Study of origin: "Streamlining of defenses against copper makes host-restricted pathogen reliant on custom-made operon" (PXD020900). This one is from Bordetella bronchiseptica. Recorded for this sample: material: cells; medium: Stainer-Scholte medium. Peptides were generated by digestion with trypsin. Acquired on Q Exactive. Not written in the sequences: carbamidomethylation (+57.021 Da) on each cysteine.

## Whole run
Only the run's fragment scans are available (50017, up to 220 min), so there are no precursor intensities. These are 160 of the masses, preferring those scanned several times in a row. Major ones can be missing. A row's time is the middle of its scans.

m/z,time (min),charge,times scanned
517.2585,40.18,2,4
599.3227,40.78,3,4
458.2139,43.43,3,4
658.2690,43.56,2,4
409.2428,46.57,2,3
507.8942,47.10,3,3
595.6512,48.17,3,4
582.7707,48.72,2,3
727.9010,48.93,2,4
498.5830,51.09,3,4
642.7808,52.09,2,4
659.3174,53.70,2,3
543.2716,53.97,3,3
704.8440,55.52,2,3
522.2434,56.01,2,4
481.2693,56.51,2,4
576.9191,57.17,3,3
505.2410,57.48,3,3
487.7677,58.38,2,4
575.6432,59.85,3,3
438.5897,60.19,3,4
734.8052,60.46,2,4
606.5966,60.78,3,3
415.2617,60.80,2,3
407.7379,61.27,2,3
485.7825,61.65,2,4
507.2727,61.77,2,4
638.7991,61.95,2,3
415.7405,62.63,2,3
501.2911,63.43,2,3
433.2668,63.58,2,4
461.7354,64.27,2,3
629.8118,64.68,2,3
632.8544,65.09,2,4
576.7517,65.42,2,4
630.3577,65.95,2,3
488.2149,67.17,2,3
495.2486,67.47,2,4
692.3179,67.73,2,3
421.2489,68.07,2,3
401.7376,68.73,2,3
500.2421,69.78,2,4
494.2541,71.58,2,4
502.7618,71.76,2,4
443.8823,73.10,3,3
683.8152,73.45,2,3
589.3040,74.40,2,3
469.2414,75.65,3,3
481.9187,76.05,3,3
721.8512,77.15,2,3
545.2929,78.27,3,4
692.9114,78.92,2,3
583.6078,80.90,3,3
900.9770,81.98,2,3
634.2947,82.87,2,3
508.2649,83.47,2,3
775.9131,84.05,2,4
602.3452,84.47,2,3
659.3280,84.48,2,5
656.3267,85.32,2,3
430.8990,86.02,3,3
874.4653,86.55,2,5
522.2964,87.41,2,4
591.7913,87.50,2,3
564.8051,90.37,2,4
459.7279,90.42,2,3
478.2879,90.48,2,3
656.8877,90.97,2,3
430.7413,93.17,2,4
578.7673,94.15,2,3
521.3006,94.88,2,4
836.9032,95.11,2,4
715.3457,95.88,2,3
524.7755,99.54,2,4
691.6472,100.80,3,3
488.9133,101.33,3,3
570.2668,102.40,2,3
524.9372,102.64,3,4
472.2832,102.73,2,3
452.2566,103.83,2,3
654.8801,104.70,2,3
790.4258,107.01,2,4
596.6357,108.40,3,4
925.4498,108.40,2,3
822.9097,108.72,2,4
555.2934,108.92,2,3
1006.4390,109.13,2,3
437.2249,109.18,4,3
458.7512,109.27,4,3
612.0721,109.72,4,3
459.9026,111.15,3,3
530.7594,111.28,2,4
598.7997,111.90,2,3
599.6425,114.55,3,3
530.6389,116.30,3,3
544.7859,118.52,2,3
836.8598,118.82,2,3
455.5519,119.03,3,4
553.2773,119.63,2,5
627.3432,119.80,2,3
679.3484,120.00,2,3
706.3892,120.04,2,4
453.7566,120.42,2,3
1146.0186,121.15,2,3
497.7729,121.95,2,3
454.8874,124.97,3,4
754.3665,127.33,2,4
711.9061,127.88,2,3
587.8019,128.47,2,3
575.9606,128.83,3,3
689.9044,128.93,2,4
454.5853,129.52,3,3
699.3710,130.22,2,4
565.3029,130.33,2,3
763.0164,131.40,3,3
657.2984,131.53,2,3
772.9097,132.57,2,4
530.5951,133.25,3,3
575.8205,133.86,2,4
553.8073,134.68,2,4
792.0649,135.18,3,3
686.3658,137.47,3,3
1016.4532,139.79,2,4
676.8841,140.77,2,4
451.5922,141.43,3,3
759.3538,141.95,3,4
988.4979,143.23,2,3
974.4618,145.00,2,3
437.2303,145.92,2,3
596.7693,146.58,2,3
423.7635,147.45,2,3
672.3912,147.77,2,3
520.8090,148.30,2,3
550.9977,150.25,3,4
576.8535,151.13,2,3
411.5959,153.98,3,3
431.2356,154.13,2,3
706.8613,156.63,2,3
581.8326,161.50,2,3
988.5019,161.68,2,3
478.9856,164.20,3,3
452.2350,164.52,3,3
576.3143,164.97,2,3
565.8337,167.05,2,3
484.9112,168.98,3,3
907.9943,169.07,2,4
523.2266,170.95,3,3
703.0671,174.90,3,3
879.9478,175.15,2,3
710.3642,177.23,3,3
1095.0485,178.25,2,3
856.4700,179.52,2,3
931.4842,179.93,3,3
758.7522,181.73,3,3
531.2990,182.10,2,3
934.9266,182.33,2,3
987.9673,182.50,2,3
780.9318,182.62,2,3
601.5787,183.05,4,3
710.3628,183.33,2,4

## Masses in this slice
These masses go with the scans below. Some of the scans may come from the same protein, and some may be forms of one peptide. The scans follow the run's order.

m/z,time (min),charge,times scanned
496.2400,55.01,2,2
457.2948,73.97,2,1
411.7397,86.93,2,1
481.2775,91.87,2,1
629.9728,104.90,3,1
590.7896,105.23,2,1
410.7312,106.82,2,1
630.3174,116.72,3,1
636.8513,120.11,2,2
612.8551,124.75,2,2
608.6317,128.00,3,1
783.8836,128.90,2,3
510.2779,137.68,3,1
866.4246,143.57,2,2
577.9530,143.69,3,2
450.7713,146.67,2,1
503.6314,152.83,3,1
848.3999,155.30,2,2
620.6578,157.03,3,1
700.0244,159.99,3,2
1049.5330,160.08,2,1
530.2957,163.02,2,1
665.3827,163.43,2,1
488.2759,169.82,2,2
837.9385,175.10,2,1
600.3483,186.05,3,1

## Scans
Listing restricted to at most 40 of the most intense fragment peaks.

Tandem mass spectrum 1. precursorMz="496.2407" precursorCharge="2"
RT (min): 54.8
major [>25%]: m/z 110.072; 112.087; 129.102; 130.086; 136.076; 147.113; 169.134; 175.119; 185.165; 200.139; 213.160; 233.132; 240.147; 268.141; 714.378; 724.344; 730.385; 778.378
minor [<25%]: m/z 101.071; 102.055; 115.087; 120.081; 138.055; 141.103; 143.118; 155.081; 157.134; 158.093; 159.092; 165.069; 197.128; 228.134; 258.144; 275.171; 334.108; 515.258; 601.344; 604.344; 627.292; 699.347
Call: [Gln->pyro-Glu]-QRPGMYTR (very likely)
Identified fragments: {"immonium Q": 101.071, "immonium R-NH3": 112.087, "immonium Y": 136.076, "y1-NH3": 158.093, "y1": 175.119, "a2": 240.147, "b2": 268.141, "y5": 627.292, "y6": 724.344}

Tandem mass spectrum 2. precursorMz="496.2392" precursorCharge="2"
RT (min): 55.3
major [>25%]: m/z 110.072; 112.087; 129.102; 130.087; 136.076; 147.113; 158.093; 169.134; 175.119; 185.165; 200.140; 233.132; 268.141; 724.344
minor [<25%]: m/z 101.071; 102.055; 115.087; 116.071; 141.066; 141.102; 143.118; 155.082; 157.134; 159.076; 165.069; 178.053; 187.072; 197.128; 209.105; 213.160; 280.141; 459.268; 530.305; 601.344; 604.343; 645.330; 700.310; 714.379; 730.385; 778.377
Same precursor as scan 1. The peaks in common include scan 1's b2, y1 and y6.
Call: [Gln->pyro-Glu]-QRPGMYTR (very likely)
Identified fragments: {"immonium Q": 101.071, "immonium R-NH3": 112.087, "immonium Y": 136.076, "y1-NH3": 158.093, "y1": 175.119, "b2": 268.141, "y6": 724.344}

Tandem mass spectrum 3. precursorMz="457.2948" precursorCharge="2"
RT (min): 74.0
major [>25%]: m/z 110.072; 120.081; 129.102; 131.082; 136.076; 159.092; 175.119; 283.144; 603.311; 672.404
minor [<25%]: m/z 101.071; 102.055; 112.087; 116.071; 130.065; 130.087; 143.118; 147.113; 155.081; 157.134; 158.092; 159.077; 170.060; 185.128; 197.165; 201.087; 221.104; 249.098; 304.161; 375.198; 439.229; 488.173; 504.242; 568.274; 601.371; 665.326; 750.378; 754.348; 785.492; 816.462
Call: KLAELAIR (near certain)
Identified fragments: {"immonium E": 102.055, "immonium R-NH3": 112.087, "y1-NH3": 158.092, "y1": 175.119, "y5": 601.371, "y6": 672.404, "y7": 785.492}
Likely also present: YFVEAER (2+), giving y2 304.161, y3 375.198, y4 504.242, y5 603.311, y6 750.378

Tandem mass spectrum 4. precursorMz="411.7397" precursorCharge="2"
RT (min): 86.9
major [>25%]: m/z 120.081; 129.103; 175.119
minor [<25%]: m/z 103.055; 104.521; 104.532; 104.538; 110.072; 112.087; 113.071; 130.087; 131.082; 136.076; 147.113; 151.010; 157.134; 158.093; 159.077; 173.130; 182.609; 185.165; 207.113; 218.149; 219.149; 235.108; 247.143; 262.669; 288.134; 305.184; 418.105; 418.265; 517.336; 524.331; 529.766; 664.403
Call: ASFVLSAK (near certain)
Identified fragments: {"immonium F": 120.081, "y1-H2O": 129.103, "y1-NH3": 130.087, "a2": 131.082, "y1": 147.113, "b2": 159.077, "internal SF-CO": 207.113, "y2": 218.149, "internal FV-CO": 219.149, "internal SF": 235.108, "internal FV": 247.143, "b3-H2O": 288.134, "y3": 305.184, "y4": 418.265, "y5": 517.336, "y6": 664.403}

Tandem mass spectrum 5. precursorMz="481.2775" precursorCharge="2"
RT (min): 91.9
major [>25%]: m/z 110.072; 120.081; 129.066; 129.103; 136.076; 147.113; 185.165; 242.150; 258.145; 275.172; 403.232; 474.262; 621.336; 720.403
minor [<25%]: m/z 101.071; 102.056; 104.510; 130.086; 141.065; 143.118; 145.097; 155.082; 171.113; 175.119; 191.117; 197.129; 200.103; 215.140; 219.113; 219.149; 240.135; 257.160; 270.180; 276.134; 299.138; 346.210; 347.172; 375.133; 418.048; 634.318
Call: AGLVFAGAQK (near certain)
Identified fragments: {"a2": 101.071, "immonium F": 120.081, "b2": 129.066, "y1-H2O": 129.103, "y1-NH3": 130.086, "internal GL-CO": 143.118, "y1": 147.113, "internal GL": 171.113, "internal FA-CO": 191.117, "internal AQ": 200.103, "internal FA": 219.113, "b3": 242.150, "y2-H2O": 257.160, "y2-NH3": 258.145, "internal GLV": 270.180, "y2": 275.172, "internal FAG": 276.134, "y3": 346.210, "internal FAGA": 347.172, "y4": 403.232, "y5": 474.262, "y6": 621.336, "y7": 720.403}

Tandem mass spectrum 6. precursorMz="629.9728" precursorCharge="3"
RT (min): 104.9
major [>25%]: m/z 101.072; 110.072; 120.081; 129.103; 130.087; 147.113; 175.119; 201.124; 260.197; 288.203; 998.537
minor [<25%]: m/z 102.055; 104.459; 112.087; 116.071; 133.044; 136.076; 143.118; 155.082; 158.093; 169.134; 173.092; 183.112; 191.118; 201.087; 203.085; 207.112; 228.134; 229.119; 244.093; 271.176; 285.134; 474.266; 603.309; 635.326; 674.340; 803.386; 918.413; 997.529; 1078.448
Call: GKHFVQICDEAEADLR (near certain)
Identified fragments: {"immonium Q": 101.072, "immonium E": 102.055, "immonium H": 110.072, "immonium R-NH3": 112.087, "immonium F": 120.081, "immonium C(cam)": 133.044, "y1-NH3": 158.093, "y1": 175.119, "y2-NH3": 271.176, "y2": 288.203, "y4": 474.266, "y5": 603.309, "y6": 674.340, "y7": 803.386, "y8": 918.413, "y9": 1078.448}

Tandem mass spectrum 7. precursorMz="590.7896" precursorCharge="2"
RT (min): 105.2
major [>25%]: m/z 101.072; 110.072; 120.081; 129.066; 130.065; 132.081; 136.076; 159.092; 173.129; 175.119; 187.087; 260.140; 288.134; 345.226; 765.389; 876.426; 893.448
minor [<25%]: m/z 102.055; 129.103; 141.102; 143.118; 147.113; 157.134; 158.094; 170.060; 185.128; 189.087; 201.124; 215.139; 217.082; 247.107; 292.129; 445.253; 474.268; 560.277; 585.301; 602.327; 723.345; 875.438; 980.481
Call: TWQYQEGLR (near certain)
Identified fragments: {"immonium Q": 101.072, "immonium E": 102.055, "immonium Y": 136.076, "y1-NH3": 158.094, "immonium W": 159.092, "y1": 175.119, "a2": 260.140, "b2": 288.134, "internal QY": 292.129, "y3": 345.226, "y4": 474.268, "y5-NH3": 585.301, "y5": 602.327, "y6": 765.389, "y7-H2O": 875.438, "y7-NH3": 876.426, "y7": 893.448}
Likely also present: SLSGLYDQAAR (2+), giving b2 201.124, y4 445.253, y5 560.277, y6 723.345, y9 980.481

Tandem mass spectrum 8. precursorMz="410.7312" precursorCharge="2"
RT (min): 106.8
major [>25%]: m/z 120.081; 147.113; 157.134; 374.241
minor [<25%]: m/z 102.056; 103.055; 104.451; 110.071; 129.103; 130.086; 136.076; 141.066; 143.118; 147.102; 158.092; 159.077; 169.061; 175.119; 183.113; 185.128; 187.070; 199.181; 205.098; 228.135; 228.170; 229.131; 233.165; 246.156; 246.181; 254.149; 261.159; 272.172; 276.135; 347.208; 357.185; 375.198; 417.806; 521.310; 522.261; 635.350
Call: EGLFGAVK (very likely)
Identified fragments: {"a1": 102.056, "immonium F": 120.081, "y1-H2O": 129.103, "y1-NH3": 130.086, "y1": 147.113, "a2": 159.077, "b2-H2O": 169.061, "b2": 187.070, "internal FG": 205.098, "internal GAV": 228.135, "y2-H2O": 228.170, "y2": 246.181, "y5^2": 261.159, "internal FGA": 276.135, "y4": 374.241, "y5": 521.310}

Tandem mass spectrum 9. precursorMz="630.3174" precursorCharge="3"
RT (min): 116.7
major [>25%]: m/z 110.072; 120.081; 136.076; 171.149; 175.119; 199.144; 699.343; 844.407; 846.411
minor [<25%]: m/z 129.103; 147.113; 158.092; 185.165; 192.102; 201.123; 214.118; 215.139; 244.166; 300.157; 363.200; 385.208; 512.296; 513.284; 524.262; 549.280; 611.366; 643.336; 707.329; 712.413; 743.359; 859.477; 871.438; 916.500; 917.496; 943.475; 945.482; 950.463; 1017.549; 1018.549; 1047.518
Call: RSTPAADFVVTGHWSTR selected as M+1 (near certain)
Identified fragments: {"immonium H": 110.072, "immonium F": 120.081, "y1-NH3": 158.092, "internal VV-CO": 171.149, "y1": 175.119, "internal VV": 199.144, "internal VT": 201.123, "y3": 363.200, "y4": 549.280, "b7": 699.343, "y6": 743.359, "y7": 844.407, "b8": 846.411, "y8": 943.475, "b9": 945.482}

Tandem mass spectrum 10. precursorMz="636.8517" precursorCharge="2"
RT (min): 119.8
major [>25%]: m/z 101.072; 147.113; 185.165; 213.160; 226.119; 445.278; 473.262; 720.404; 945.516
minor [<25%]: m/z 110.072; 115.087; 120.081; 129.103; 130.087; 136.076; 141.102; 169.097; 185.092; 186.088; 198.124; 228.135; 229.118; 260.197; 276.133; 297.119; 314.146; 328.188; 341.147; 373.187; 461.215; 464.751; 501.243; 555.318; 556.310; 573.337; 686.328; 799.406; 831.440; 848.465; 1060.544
Call: VLDPQFQGQIK (near certain)
Identified fragments: {"immonium Q": 101.072, "immonium F": 120.081, "y1-H2O": 129.103, "y1-NH3": 130.087, "y1": 147.113, "a2": 185.165, "internal QG": 186.088, "internal PQ-CO": 198.124, "b2": 213.160, "internal PQ": 226.119, "internal LD": 229.118, "y2": 260.197, "internal QF": 276.133, "internal QGQ": 314.146, "b3": 328.188, "internal DPQ": 341.147, "internal PQF": 373.187, "y4": 445.278, "internal QFQG": 461.215, "y8-NH3^2": 464.751, "y8^2": 473.262, "internal PQFQ": 501.243, "y5-NH3": 556.310, "y5": 573.337, "internal PQFQGQ": 686.328, "y6": 720.404, "y7-NH3": 831.440, "y7": 848.465, "y8": 945.516, "y9": 1060.544}

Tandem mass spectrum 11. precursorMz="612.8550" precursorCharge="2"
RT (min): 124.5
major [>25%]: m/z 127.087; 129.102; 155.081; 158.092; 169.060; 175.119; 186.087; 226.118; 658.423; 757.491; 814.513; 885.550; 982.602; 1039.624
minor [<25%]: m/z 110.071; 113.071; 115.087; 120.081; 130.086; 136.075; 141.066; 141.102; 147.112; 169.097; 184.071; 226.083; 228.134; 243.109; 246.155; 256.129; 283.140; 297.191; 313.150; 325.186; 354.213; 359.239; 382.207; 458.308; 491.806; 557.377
Call: NAGPAGVTVVIAR (near certain)
Identified fragments: {"internal GP-CO": 127.087, "internal PA-CO": 141.102, "internal GP": 155.081, "a2": 158.092, "b2-NH3": 169.060, "internal PA": 169.097, "y1": 175.119, "b2": 186.087, "b3-NH3": 226.083, "internal AGP": 226.118, "internal AGV": 228.134, "b3": 243.109, "y2": 246.155, "internal GPAG": 283.140, "internal PAGV": 325.186, "y3": 359.239, "y4": 458.308, "y10^2": 491.806, "y5": 557.377, "y6": 658.423, "y7": 757.491, "y8": 814.513, "y9": 885.550, "y10": 982.602, "y11": 1039.624}

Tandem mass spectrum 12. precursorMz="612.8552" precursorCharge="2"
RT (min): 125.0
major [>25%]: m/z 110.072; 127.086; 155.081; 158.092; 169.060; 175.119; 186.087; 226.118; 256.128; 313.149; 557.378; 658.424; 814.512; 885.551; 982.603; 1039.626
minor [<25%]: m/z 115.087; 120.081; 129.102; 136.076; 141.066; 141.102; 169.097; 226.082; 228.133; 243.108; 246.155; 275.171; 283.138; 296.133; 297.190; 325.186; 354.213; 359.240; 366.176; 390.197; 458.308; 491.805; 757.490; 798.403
The same precursor as scan 11. Shared peaks include scan 11's y5, y6, y7, y8, y9, y10, y10^2 and y11.
Call: NAGPAGVTVVIAR (near certain)
Identified fragments: {"internal GP-CO": 127.086, "internal PA-CO": 141.102, "internal GP": 155.081, "a2": 158.092, "b2-NH3": 169.060, "internal PA": 169.097, "y1": 175.119, "b2": 186.087, "b3-NH3": 226.082, "internal AGP": 226.118, "internal AGV": 228.133, "b3": 243.108, "y2": 246.155, "internal GPAG": 283.138, "internal PAGV": 325.186, "y3": 359.240, "y4": 458.308, "y10^2": 491.805, "y5": 557.378, "y6": 658.424, "y7": 757.490, "y8": 814.512, "y9": 885.551, "y10": 982.603, "y11": 1039.626}

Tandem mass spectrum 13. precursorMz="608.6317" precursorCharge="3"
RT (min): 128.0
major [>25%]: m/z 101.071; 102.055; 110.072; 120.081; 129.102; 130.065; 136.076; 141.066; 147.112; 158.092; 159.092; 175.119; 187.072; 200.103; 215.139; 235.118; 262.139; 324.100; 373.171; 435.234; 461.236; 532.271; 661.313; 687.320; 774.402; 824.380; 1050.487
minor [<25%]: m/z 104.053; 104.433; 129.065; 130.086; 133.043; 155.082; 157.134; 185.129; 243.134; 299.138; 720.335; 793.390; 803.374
Call: KIYCLDAGELEAAQDK (very likely)
Identified fragments: {"immonium Q": 101.071, "immonium E": 102.055, "y1-H2O": 129.102, "y1-NH3": 130.086, "immonium C(cam)": 133.043, "immonium Y": 136.076, "y1": 147.112, "y2": 262.139, "y3-NH3": 373.171, "y4": 461.236, "y5": 532.271, "y6": 661.313, "y7": 774.402, "b6": 793.390, "b9": 1050.487}

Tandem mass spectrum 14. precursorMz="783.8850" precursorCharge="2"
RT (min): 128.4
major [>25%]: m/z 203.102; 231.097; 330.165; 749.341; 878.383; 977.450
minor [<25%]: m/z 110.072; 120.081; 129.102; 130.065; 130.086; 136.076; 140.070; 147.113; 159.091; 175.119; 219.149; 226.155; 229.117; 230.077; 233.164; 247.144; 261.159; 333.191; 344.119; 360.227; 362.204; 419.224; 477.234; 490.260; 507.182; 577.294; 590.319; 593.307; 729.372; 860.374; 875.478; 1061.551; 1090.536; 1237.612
Call: TEVFLVEGDSAGGSAK (near certain)
Identified fragments: {"immonium F": 120.081, "y1-H2O": 129.102, "y1-NH3": 130.086, "y1": 147.113, "a2": 203.102, "internal VF-CO": 219.149, "internal EV": 229.117, "b2": 231.097, "internal FL-CO": 233.164, "internal VF": 247.144, "internal FL": 261.159, "b3": 330.165, "internal VFL": 360.227, "y4": 362.204, "y5": 419.224, "b4": 477.234, "y6": 490.260, "y7": 577.294, "b5": 590.319, "y9": 749.341, "y10-H2O": 860.374, "y10": 878.383, "y11": 977.450, "y12": 1090.536, "y13": 1237.612}

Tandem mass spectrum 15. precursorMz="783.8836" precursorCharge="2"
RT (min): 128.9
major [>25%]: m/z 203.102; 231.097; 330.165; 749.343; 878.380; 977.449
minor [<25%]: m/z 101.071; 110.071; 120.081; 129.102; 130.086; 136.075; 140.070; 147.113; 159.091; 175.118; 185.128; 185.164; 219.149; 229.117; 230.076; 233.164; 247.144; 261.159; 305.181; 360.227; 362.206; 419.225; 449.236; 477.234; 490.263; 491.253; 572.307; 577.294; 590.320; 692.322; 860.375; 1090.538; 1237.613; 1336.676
The same precursor as scan 14. Shared peaks include that scan's y5, y6, y7, y9, y10, y11, y12 and y13.
Call: TEVFLVEGDSAGGSAK (near certain)
Identified fragments: {"immonium F": 120.081, "y1-H2O": 129.102, "y1-NH3": 130.086, "y1": 147.113, "a2": 203.102, "internal VF-CO": 219.149, "internal EV": 229.117, "b2": 231.097, "internal FL-CO": 233.164, "internal VF": 247.144, "internal FL": 261.159, "y3": 305.181, "b3": 330.165, "internal VFL": 360.227, "y4": 362.206, "y5": 419.225, "a4": 449.236, "b4": 477.234, "y6": 490.263, "b5-H2O": 572.307, "y7": 577.294, "b5": 590.320, "y8": 692.322, "y9": 749.343, "y10-H2O": 860.375, "y10": 878.380, "y11": 977.449, "y12": 1090.538, "y13": 1237.613, "y14": 1336.676}

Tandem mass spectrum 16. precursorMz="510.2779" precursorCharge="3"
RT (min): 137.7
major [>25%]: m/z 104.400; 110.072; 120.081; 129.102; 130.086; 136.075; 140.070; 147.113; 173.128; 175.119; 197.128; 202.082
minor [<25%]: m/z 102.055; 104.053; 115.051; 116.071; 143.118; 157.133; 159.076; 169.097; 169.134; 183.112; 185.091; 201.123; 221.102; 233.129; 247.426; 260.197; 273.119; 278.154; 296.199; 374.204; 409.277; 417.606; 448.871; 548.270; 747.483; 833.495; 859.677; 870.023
Call: none found

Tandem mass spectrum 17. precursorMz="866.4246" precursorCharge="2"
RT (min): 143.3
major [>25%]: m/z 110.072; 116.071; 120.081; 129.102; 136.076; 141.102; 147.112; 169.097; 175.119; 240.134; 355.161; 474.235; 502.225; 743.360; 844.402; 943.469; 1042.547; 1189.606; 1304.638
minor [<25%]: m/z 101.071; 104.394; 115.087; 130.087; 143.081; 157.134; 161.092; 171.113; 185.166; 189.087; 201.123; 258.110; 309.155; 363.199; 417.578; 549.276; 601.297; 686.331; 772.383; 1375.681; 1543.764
Call: STPAADFVVTGHWSTR (near certain)
Identified fragments: {"immonium H": 110.072, "internal AA-CO": 115.087, "immonium F": 120.081, "internal PA-CO": 141.102, "internal AA": 143.081, "a2": 161.092, "internal PA": 169.097, "y1": 175.119, "b2": 189.087, "internal VT": 201.123, "internal PAA": 240.134, "internal AAD": 258.110, "internal PAAD": 355.161, "y3": 363.199, "y4": 549.276, "internal PAADFV": 601.297, "y5": 686.331, "y6": 743.360, "y14^2": 772.383, "y7": 844.402, "y8": 943.469, "y9": 1042.547, "y10": 1189.606, "y11": 1304.638, "y12": 1375.681, "y14": 1543.764}

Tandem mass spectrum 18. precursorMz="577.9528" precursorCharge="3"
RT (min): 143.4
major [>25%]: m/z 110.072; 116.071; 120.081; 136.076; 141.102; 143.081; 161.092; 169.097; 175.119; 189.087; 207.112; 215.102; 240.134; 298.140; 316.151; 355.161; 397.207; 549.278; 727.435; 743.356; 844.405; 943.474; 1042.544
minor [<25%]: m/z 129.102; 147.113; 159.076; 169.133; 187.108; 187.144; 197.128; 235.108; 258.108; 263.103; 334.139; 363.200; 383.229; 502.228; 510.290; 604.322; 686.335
Same neutral mass as scan 17, in a different charge state and at about the same time. Recurring here: scan 17's y1, y3, y4, y5, y6, y7, y8 and y9.
Call: STPAADFVVTGHWSTR (near certain)
Identified fragments: {"immonium H": 110.072, "immonium F": 120.081, "a2": 161.092, "y1": 175.119, "b2": 189.087, "internal PAA": 240.134, "internal AAD": 258.108, "internal ADF": 334.139, "internal PAAD": 355.161, "y3": 363.200, "internal PAADF": 502.228, "y4": 549.278, "y5": 686.335, "y6": 743.356, "y7": 844.405, "y8": 943.474, "y9": 1042.544}

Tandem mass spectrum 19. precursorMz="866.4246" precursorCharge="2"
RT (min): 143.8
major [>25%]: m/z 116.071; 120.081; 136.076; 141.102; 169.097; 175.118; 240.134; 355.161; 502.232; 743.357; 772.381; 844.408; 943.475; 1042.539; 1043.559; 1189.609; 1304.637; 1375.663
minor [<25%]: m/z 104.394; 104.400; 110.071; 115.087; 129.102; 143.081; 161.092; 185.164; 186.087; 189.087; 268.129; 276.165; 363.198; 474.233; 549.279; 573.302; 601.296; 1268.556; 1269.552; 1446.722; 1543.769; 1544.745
The same precursor as scan 17. Shared peaks include that scan's y7, y8, y9, y10, y11, y12, y14 and y14^2.
Call: STPAADFVVTGHWSTR (near certain)
Identified fragments: {"immonium H": 110.071, "internal AA-CO": 115.087, "immonium F": 120.081, "internal PA-CO": 141.102, "internal AA": 143.081, "a2": 161.092, "internal PA": 169.097, "y1": 175.118, "b2": 189.087, "internal PAA": 240.134, "b3-H2O": 268.129, "y2": 276.165, "internal PAAD": 355.161, "y3": 363.198, "internal PAADF": 502.232, "y4": 549.279, "internal PAADFV": 601.296, "y6": 743.357, "y14^2": 772.381, "y7": 844.408, "y8": 943.475, "y9": 1042.539, "y10": 1189.609, "y11": 1304.637, "y12": 1375.663, "y13": 1446.722, "y14": 1543.769}

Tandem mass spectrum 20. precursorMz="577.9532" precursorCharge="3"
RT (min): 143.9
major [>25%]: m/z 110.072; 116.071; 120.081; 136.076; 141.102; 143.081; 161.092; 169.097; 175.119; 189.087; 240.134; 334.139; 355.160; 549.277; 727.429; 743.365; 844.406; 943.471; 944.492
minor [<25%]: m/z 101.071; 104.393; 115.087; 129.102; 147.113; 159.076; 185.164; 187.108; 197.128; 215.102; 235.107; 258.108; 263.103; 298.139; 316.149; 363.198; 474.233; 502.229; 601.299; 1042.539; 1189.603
The same precursor as scan 18. Shared peaks include scan 18's b2, y1, y3, y4, y6, y7, y8 and y9.
Call: STPAADFVVTGHWSTR (near certain)
Identified fragments: {"immonium H": 110.072, "immonium F": 120.081, "a2": 161.092, "y1": 175.119, "b2": 189.087, "internal PAA": 240.134, "internal AAD": 258.108, "internal ADF": 334.139, "internal PAAD": 355.160, "y3": 363.198, "internal PAADF": 502.229, "y4": 549.277, "internal PAADFV": 601.299, "y6": 743.365, "y7": 844.406, "y8": 943.471, "y9": 1042.539, "y10": 1189.603}

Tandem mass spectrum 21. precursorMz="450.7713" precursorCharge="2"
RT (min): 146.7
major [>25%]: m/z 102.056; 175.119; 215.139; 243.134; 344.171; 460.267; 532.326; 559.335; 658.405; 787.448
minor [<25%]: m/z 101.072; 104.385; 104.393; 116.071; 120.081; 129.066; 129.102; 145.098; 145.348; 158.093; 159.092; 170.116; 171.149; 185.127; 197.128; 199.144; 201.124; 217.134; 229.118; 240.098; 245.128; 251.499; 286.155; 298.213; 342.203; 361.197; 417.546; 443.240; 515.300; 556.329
Call: LEVVVWR (very likely)
Identified fragments: {"immonium E": 102.056, "y1-NH3": 158.093, "immonium W": 159.092, "internal VV-CO": 171.149, "y1": 175.119, "internal VV": 199.144, "internal EV-CO": 201.124, "a2": 215.139, "internal EV": 229.118, "b2": 243.134, "internal VW": 286.155, "internal VVV": 298.213, "b3": 342.203, "y2-NH3": 344.171, "y2": 361.197, "y3-NH3": 443.240, "y3": 460.267, "y4": 559.335, "y5": 658.405, "y6": 787.448}

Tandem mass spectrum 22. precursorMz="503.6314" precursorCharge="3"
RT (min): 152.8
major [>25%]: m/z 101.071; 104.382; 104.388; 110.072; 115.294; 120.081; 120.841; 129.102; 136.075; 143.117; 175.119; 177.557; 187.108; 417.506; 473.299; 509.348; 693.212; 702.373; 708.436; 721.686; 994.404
Call: KGLPLQAVDVDVVR (very likely)
Identified fragments: {"immonium Q": 101.071, "y1": 175.119, "b5": 509.348, "y6": 702.373, "b7": 708.436}

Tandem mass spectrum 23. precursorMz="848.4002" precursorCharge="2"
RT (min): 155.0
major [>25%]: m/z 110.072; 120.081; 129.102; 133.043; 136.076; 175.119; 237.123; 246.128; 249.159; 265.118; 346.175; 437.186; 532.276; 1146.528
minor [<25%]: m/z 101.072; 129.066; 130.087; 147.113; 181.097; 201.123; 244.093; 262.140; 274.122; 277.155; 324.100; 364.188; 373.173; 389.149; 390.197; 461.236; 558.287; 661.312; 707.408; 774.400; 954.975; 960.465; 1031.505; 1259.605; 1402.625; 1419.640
Relative to scan 13, the neutral mass is about 128.09 Da lighter. Shared peaks include that scan's y1, y2, y4, y5, y6 and y7.
Call: IYCLDAGELEAAQDK (near certain)
Identified fragments: {"immonium Q": 101.072, "internal AG": 129.066, "y1-H2O": 129.102, "y1-NH3": 130.087, "immonium C(cam)": 133.043, "immonium Y": 136.076, "y1": 147.113, "internal QD": 244.093, "internal CL-CO": 246.128, "a2": 249.159, "y2": 262.140, "internal CL": 274.122, "b2": 277.155, "internal YC": 324.100, "y3-NH3": 373.173, "internal CLD": 389.149, "y3": 390.197, "b3": 437.186, "y4": 461.236, "y5": 532.276, "y6": 661.312, "y7": 774.400, "y9": 960.465, "y10": 1031.505, "y11": 1146.528, "y12": 1259.605, "y13-NH3": 1402.625, "y13": 1419.640}

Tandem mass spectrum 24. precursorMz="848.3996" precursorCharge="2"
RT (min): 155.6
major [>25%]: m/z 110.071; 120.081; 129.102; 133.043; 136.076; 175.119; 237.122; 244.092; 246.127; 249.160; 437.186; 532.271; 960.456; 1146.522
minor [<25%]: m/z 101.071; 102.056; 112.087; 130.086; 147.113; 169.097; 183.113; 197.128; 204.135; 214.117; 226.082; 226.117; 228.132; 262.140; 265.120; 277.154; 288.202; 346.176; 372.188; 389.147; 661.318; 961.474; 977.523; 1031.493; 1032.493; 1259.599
Same precursor as scan 23. The peaks in common include that scan's y1, y2, y5, y6, y9, y10, y11 and y12.
Call: IYCLDAGELEAAQDK (near certain)
Identified fragments: {"immonium Q": 101.071, "immonium E": 102.056, "y1-H2O": 129.102, "y1-NH3": 130.086, "immonium C(cam)": 133.043, "immonium Y": 136.076, "y1": 147.113, "internal DAG": 244.092, "a2": 249.160, "y2": 262.140, "b2": 277.154, "y3-H2O": 372.188, "internal CLD": 389.147, "b3": 437.186, "y5": 532.271, "y6": 661.318, "y9": 960.456, "y10": 1031.493, "y10 isotope": 1032.493, "y11": 1146.522, "y12": 1259.599}

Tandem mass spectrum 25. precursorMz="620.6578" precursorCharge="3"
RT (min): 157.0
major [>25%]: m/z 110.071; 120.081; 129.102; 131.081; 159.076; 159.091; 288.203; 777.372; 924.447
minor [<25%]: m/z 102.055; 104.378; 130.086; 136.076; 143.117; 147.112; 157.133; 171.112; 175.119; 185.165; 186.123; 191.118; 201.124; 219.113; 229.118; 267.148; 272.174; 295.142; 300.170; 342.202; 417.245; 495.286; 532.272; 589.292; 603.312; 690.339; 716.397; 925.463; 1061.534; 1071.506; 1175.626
Call: SALDLWLHSNVEYGKK (likely)
Identified fragments: {"immonium E": 102.055, "immonium H": 110.071, "y1-H2O": 129.102, "y1-NH3": 130.086, "a2": 131.081, "immonium Y": 136.076, "y1": 147.112, "b2": 159.076, "immonium W": 159.091, "internal LDL": 342.202, "y4": 495.286, "y9": 1061.534}
Likely also present: VAFFSTGDELR (2+), giving b2 171.112, y1 175.119, y2 288.203, y3 417.245, y4 532.272, y5 589.292, y6 690.339, y7 777.372, y8 924.447, y9 1071.506

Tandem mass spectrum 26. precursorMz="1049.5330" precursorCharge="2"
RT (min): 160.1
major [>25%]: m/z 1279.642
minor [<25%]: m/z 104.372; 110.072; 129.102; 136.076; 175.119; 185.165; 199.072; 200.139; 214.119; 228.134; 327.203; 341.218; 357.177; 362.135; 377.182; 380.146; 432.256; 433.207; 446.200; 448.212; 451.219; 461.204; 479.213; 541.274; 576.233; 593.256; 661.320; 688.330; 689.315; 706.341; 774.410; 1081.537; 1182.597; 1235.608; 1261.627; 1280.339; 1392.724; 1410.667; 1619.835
Call: ESYVNLIPTPAGGTHESGLR (very likely)
Identified fragments: {"immonium H": 110.072, "immonium Y": 136.076, "y1": 175.119, "b2-H2O": 199.072, "internal NL-CO": 200.139, "internal VN": 214.119, "internal NL": 228.134, "internal VNL": 327.203, "internal NLI": 341.218, "b3-H2O": 362.135, "internal YVN": 377.182, "b3": 380.146, "y4": 432.256, "a4": 451.219, "b4-H2O": 461.204, "b4": 479.213, "y11^2": 541.274, "b5-NH3": 576.233, "b5": 593.256, "b6-H2O": 688.330, "b6-NH3": 689.315, "b6": 706.341, "y11": 1081.537, "y12": 1182.597, "y13-H2O": 1261.627, "y13": 1279.642, "y14": 1392.724}

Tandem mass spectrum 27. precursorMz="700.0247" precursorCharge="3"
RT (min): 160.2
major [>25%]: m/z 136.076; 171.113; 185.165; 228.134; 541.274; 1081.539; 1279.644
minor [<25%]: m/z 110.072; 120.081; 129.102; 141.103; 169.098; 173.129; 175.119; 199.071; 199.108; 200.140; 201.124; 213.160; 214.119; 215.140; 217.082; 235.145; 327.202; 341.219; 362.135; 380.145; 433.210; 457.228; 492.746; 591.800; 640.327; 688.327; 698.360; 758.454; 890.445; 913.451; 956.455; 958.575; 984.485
Same neutral mass as scan 26, in a different charge state and at about the same time. The peaks in common include scan 26's b3, y1, y11, y11^2 and y13.
Call: ESYVNLIPTPAGGTHESGLR (very likely)
Identified fragments: {"immonium H": 110.072, "immonium Y": 136.076, "internal PA-CO": 141.103, "internal PA": 169.098, "internal GL": 171.113, "y1": 175.119, "b2-H2O": 199.071, "internal PT": 199.108, "internal NL-CO": 200.140, "internal VN": 214.119, "b2": 217.082, "internal NL": 228.134, "internal VNL": 327.202, "internal NLI": 341.219, "b3-H2O": 362.135, "b3": 380.145, "y9^2": 457.228, "y10^2": 492.746, "y11^2": 541.274, "y12^2": 591.800, "y13^2": 640.327, "b6-H2O": 688.327, "y6": 698.360, "y9": 913.451, "y10": 984.485, "y11": 1081.539, "y13": 1279.644}

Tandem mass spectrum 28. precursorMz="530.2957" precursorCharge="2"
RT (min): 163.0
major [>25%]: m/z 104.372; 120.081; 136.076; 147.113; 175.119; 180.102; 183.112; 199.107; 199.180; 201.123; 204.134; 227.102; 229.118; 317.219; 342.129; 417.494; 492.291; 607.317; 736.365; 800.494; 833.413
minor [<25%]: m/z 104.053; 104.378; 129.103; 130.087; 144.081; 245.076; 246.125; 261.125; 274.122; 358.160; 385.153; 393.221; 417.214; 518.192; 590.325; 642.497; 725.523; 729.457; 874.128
Call: LLPEDVFAR (near certain)
Identified fragments: {"immonium F": 120.081, "y1": 175.119, "a2": 199.180, "internal PED": 342.129, "y3": 393.221, "y7^2": 417.214, "y4": 492.291, "y5": 607.317, "y6": 736.365, "y7": 833.413}

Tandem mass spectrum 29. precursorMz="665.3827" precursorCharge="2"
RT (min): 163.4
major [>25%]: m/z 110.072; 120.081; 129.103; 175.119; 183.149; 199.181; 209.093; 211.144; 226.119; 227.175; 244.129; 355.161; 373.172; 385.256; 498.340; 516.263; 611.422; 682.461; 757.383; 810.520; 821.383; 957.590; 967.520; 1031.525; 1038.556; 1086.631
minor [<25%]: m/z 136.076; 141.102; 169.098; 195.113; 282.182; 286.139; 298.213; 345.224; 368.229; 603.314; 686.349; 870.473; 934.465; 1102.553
Call: DKEFQAILPLR (near certain)
Identified fragments: {"immonium F": 120.081, "y1": 175.119, "b2-H2O": 226.119, "b2": 244.129, "b3-H2O": 355.161, "y3-NH3": 368.229, "b3": 373.172, "y3": 385.256, "y4": 498.340, "y5": 611.422, "y6": 682.461, "y7": 810.520, "y8": 957.590, "y9": 1086.631}
Likely also present: LLAPIAM[Oxidation]EEGLR (2+), giving b2 227.175, b3 298.213, y3 345.224, y5 603.314, y7 821.383, y8 934.465, y9 1031.525, y10 1102.553

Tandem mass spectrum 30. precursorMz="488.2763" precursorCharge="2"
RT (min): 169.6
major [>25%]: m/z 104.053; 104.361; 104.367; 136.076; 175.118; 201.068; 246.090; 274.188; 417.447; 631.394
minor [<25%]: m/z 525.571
Call: MNVPFVLR (very likely)
Identified fragments: {"immonium M": 104.053, "y1": 175.118, "b2": 246.090, "y5": 631.394}

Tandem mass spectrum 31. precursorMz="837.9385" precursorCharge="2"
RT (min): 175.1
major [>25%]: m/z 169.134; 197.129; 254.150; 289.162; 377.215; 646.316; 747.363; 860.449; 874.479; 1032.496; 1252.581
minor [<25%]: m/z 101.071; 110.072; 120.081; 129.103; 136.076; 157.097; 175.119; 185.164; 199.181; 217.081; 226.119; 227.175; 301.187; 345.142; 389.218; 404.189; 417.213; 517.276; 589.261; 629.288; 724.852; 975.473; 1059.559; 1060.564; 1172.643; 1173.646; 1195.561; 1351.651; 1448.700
Call: LLPVGYGDLTPGDTTR (near certain)
Identified fragments: {"internal VG-CO": 129.103, "immonium Y": 136.076, "internal VG": 157.097, "internal PV-CO": 169.134, "y1": 175.119, "internal PV": 197.129, "a2": 199.181, "internal DT": 217.081, "b2": 227.175, "internal PVG": 254.150, "y3": 377.215, "internal PVGY": 417.213, "internal PVGYGD": 589.261, "y6-NH3": 629.288, "y6": 646.316, "y14^2": 724.852, "y7": 747.363, "y8": 860.449, "y9": 975.473, "y10": 1032.496, "y11": 1195.561, "y12": 1252.581, "y13": 1351.651, "y14": 1448.700}

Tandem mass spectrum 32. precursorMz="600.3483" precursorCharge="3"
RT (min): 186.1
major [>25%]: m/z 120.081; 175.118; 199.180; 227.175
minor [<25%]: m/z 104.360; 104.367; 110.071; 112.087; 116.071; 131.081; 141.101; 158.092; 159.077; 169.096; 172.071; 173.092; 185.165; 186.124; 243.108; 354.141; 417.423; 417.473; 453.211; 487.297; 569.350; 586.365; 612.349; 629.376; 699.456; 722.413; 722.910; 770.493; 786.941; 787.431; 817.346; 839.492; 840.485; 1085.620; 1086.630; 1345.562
Call: LIEAGNVFVARPPLFR (very likely)
Identified fragments: {"immonium R-NH3": 112.087, "immonium F": 120.081, "y1-NH3": 158.092, "internal GN": 172.071, "y1": 175.118, "a2": 199.180, "b2": 227.175, "internal AGN": 243.108, "y5-NH3": 612.349, "y5": 629.376, "y13^2": 722.413, "y13^2 isotope": 722.910, "y14^2": 786.941, "y7-NH3": 839.492, "y9-NH3": 1085.620, "y9-NH3 isotope": 1086.630}

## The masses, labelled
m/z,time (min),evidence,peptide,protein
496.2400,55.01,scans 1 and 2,[Gln->pyro-Glu]-QRPGMYTR,parE
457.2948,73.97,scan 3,KLAELAIR,parE
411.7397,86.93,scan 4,ASFVLSAK,parE
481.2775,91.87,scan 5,AGLVFAGAQK,serC
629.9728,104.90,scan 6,GKHFVQICDEAEADLR,serC
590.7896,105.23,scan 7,TWQYQEGLR,parE
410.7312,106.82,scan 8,EGLFGAVK,parE
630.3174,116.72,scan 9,RSTPAADFVVTGHWSTR selected as M+1,serC
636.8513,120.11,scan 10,VLDPQFQGQIK,parE
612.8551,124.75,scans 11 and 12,NAGPAGVTVVIAR,serC
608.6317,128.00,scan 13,KIYCLDAGELEAAQDK,parE
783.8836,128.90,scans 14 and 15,TEVFLVEGDSAGGSAK,parE
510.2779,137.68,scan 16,not assigned,-
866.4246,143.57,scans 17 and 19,STPAADFVVTGHWSTR,serC
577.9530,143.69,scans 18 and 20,STPAADFVVTGHWSTR,serC
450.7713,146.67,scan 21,LEVVVWR,parE
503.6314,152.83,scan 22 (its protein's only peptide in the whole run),KGLPLQAVDVDVVR,OsmC-like protein (A0ABR4RI13) (rests on one peptide)
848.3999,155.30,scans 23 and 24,IYCLDAGELEAAQDK,parE
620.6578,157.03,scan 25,SALDLWLHSNVEYGKK (uncertain),"parE, if the peptide is right"
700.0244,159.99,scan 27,ESYVNLIPTPAGGTHESGLR,parE
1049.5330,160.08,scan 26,ESYVNLIPTPAGGTHESGLR,parE
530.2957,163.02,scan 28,LLPEDVFAR,parE
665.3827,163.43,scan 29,DKEFQAILPLR,parE
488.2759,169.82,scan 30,MNVPFVLR,serC
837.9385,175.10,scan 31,LLPVGYGDLTPGDTTR,parE
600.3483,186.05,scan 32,LIEAGNVFVARPPLFR,parE

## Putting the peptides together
- Scans 1, 2, 3, 4, 7, 8, 10, 13, 14, 15, 21, 23, 24, 26, 27, 28, 29, 31 and 32: 15 peptides of DNA topoisomerase 4 subunit B (parE, A0ABR4RBA3). These scans cover residues 49-56, 157-163, 243-251, 302-329, 344-371, 404-411, 449-464, 468-478, 554-569, 582-597 and 636-651 of its 680 residues. Scan 25 may belong here too.
- Scans 5, 6, 9, 11, 12, 17, 18, 19, 20 and 30: 6 peptides of Phosphoserine aminotransferase (serC, Q7WGU2). These scans cover residues 44-59, 92-108, 204-226 and 313-320 of its 377 residues.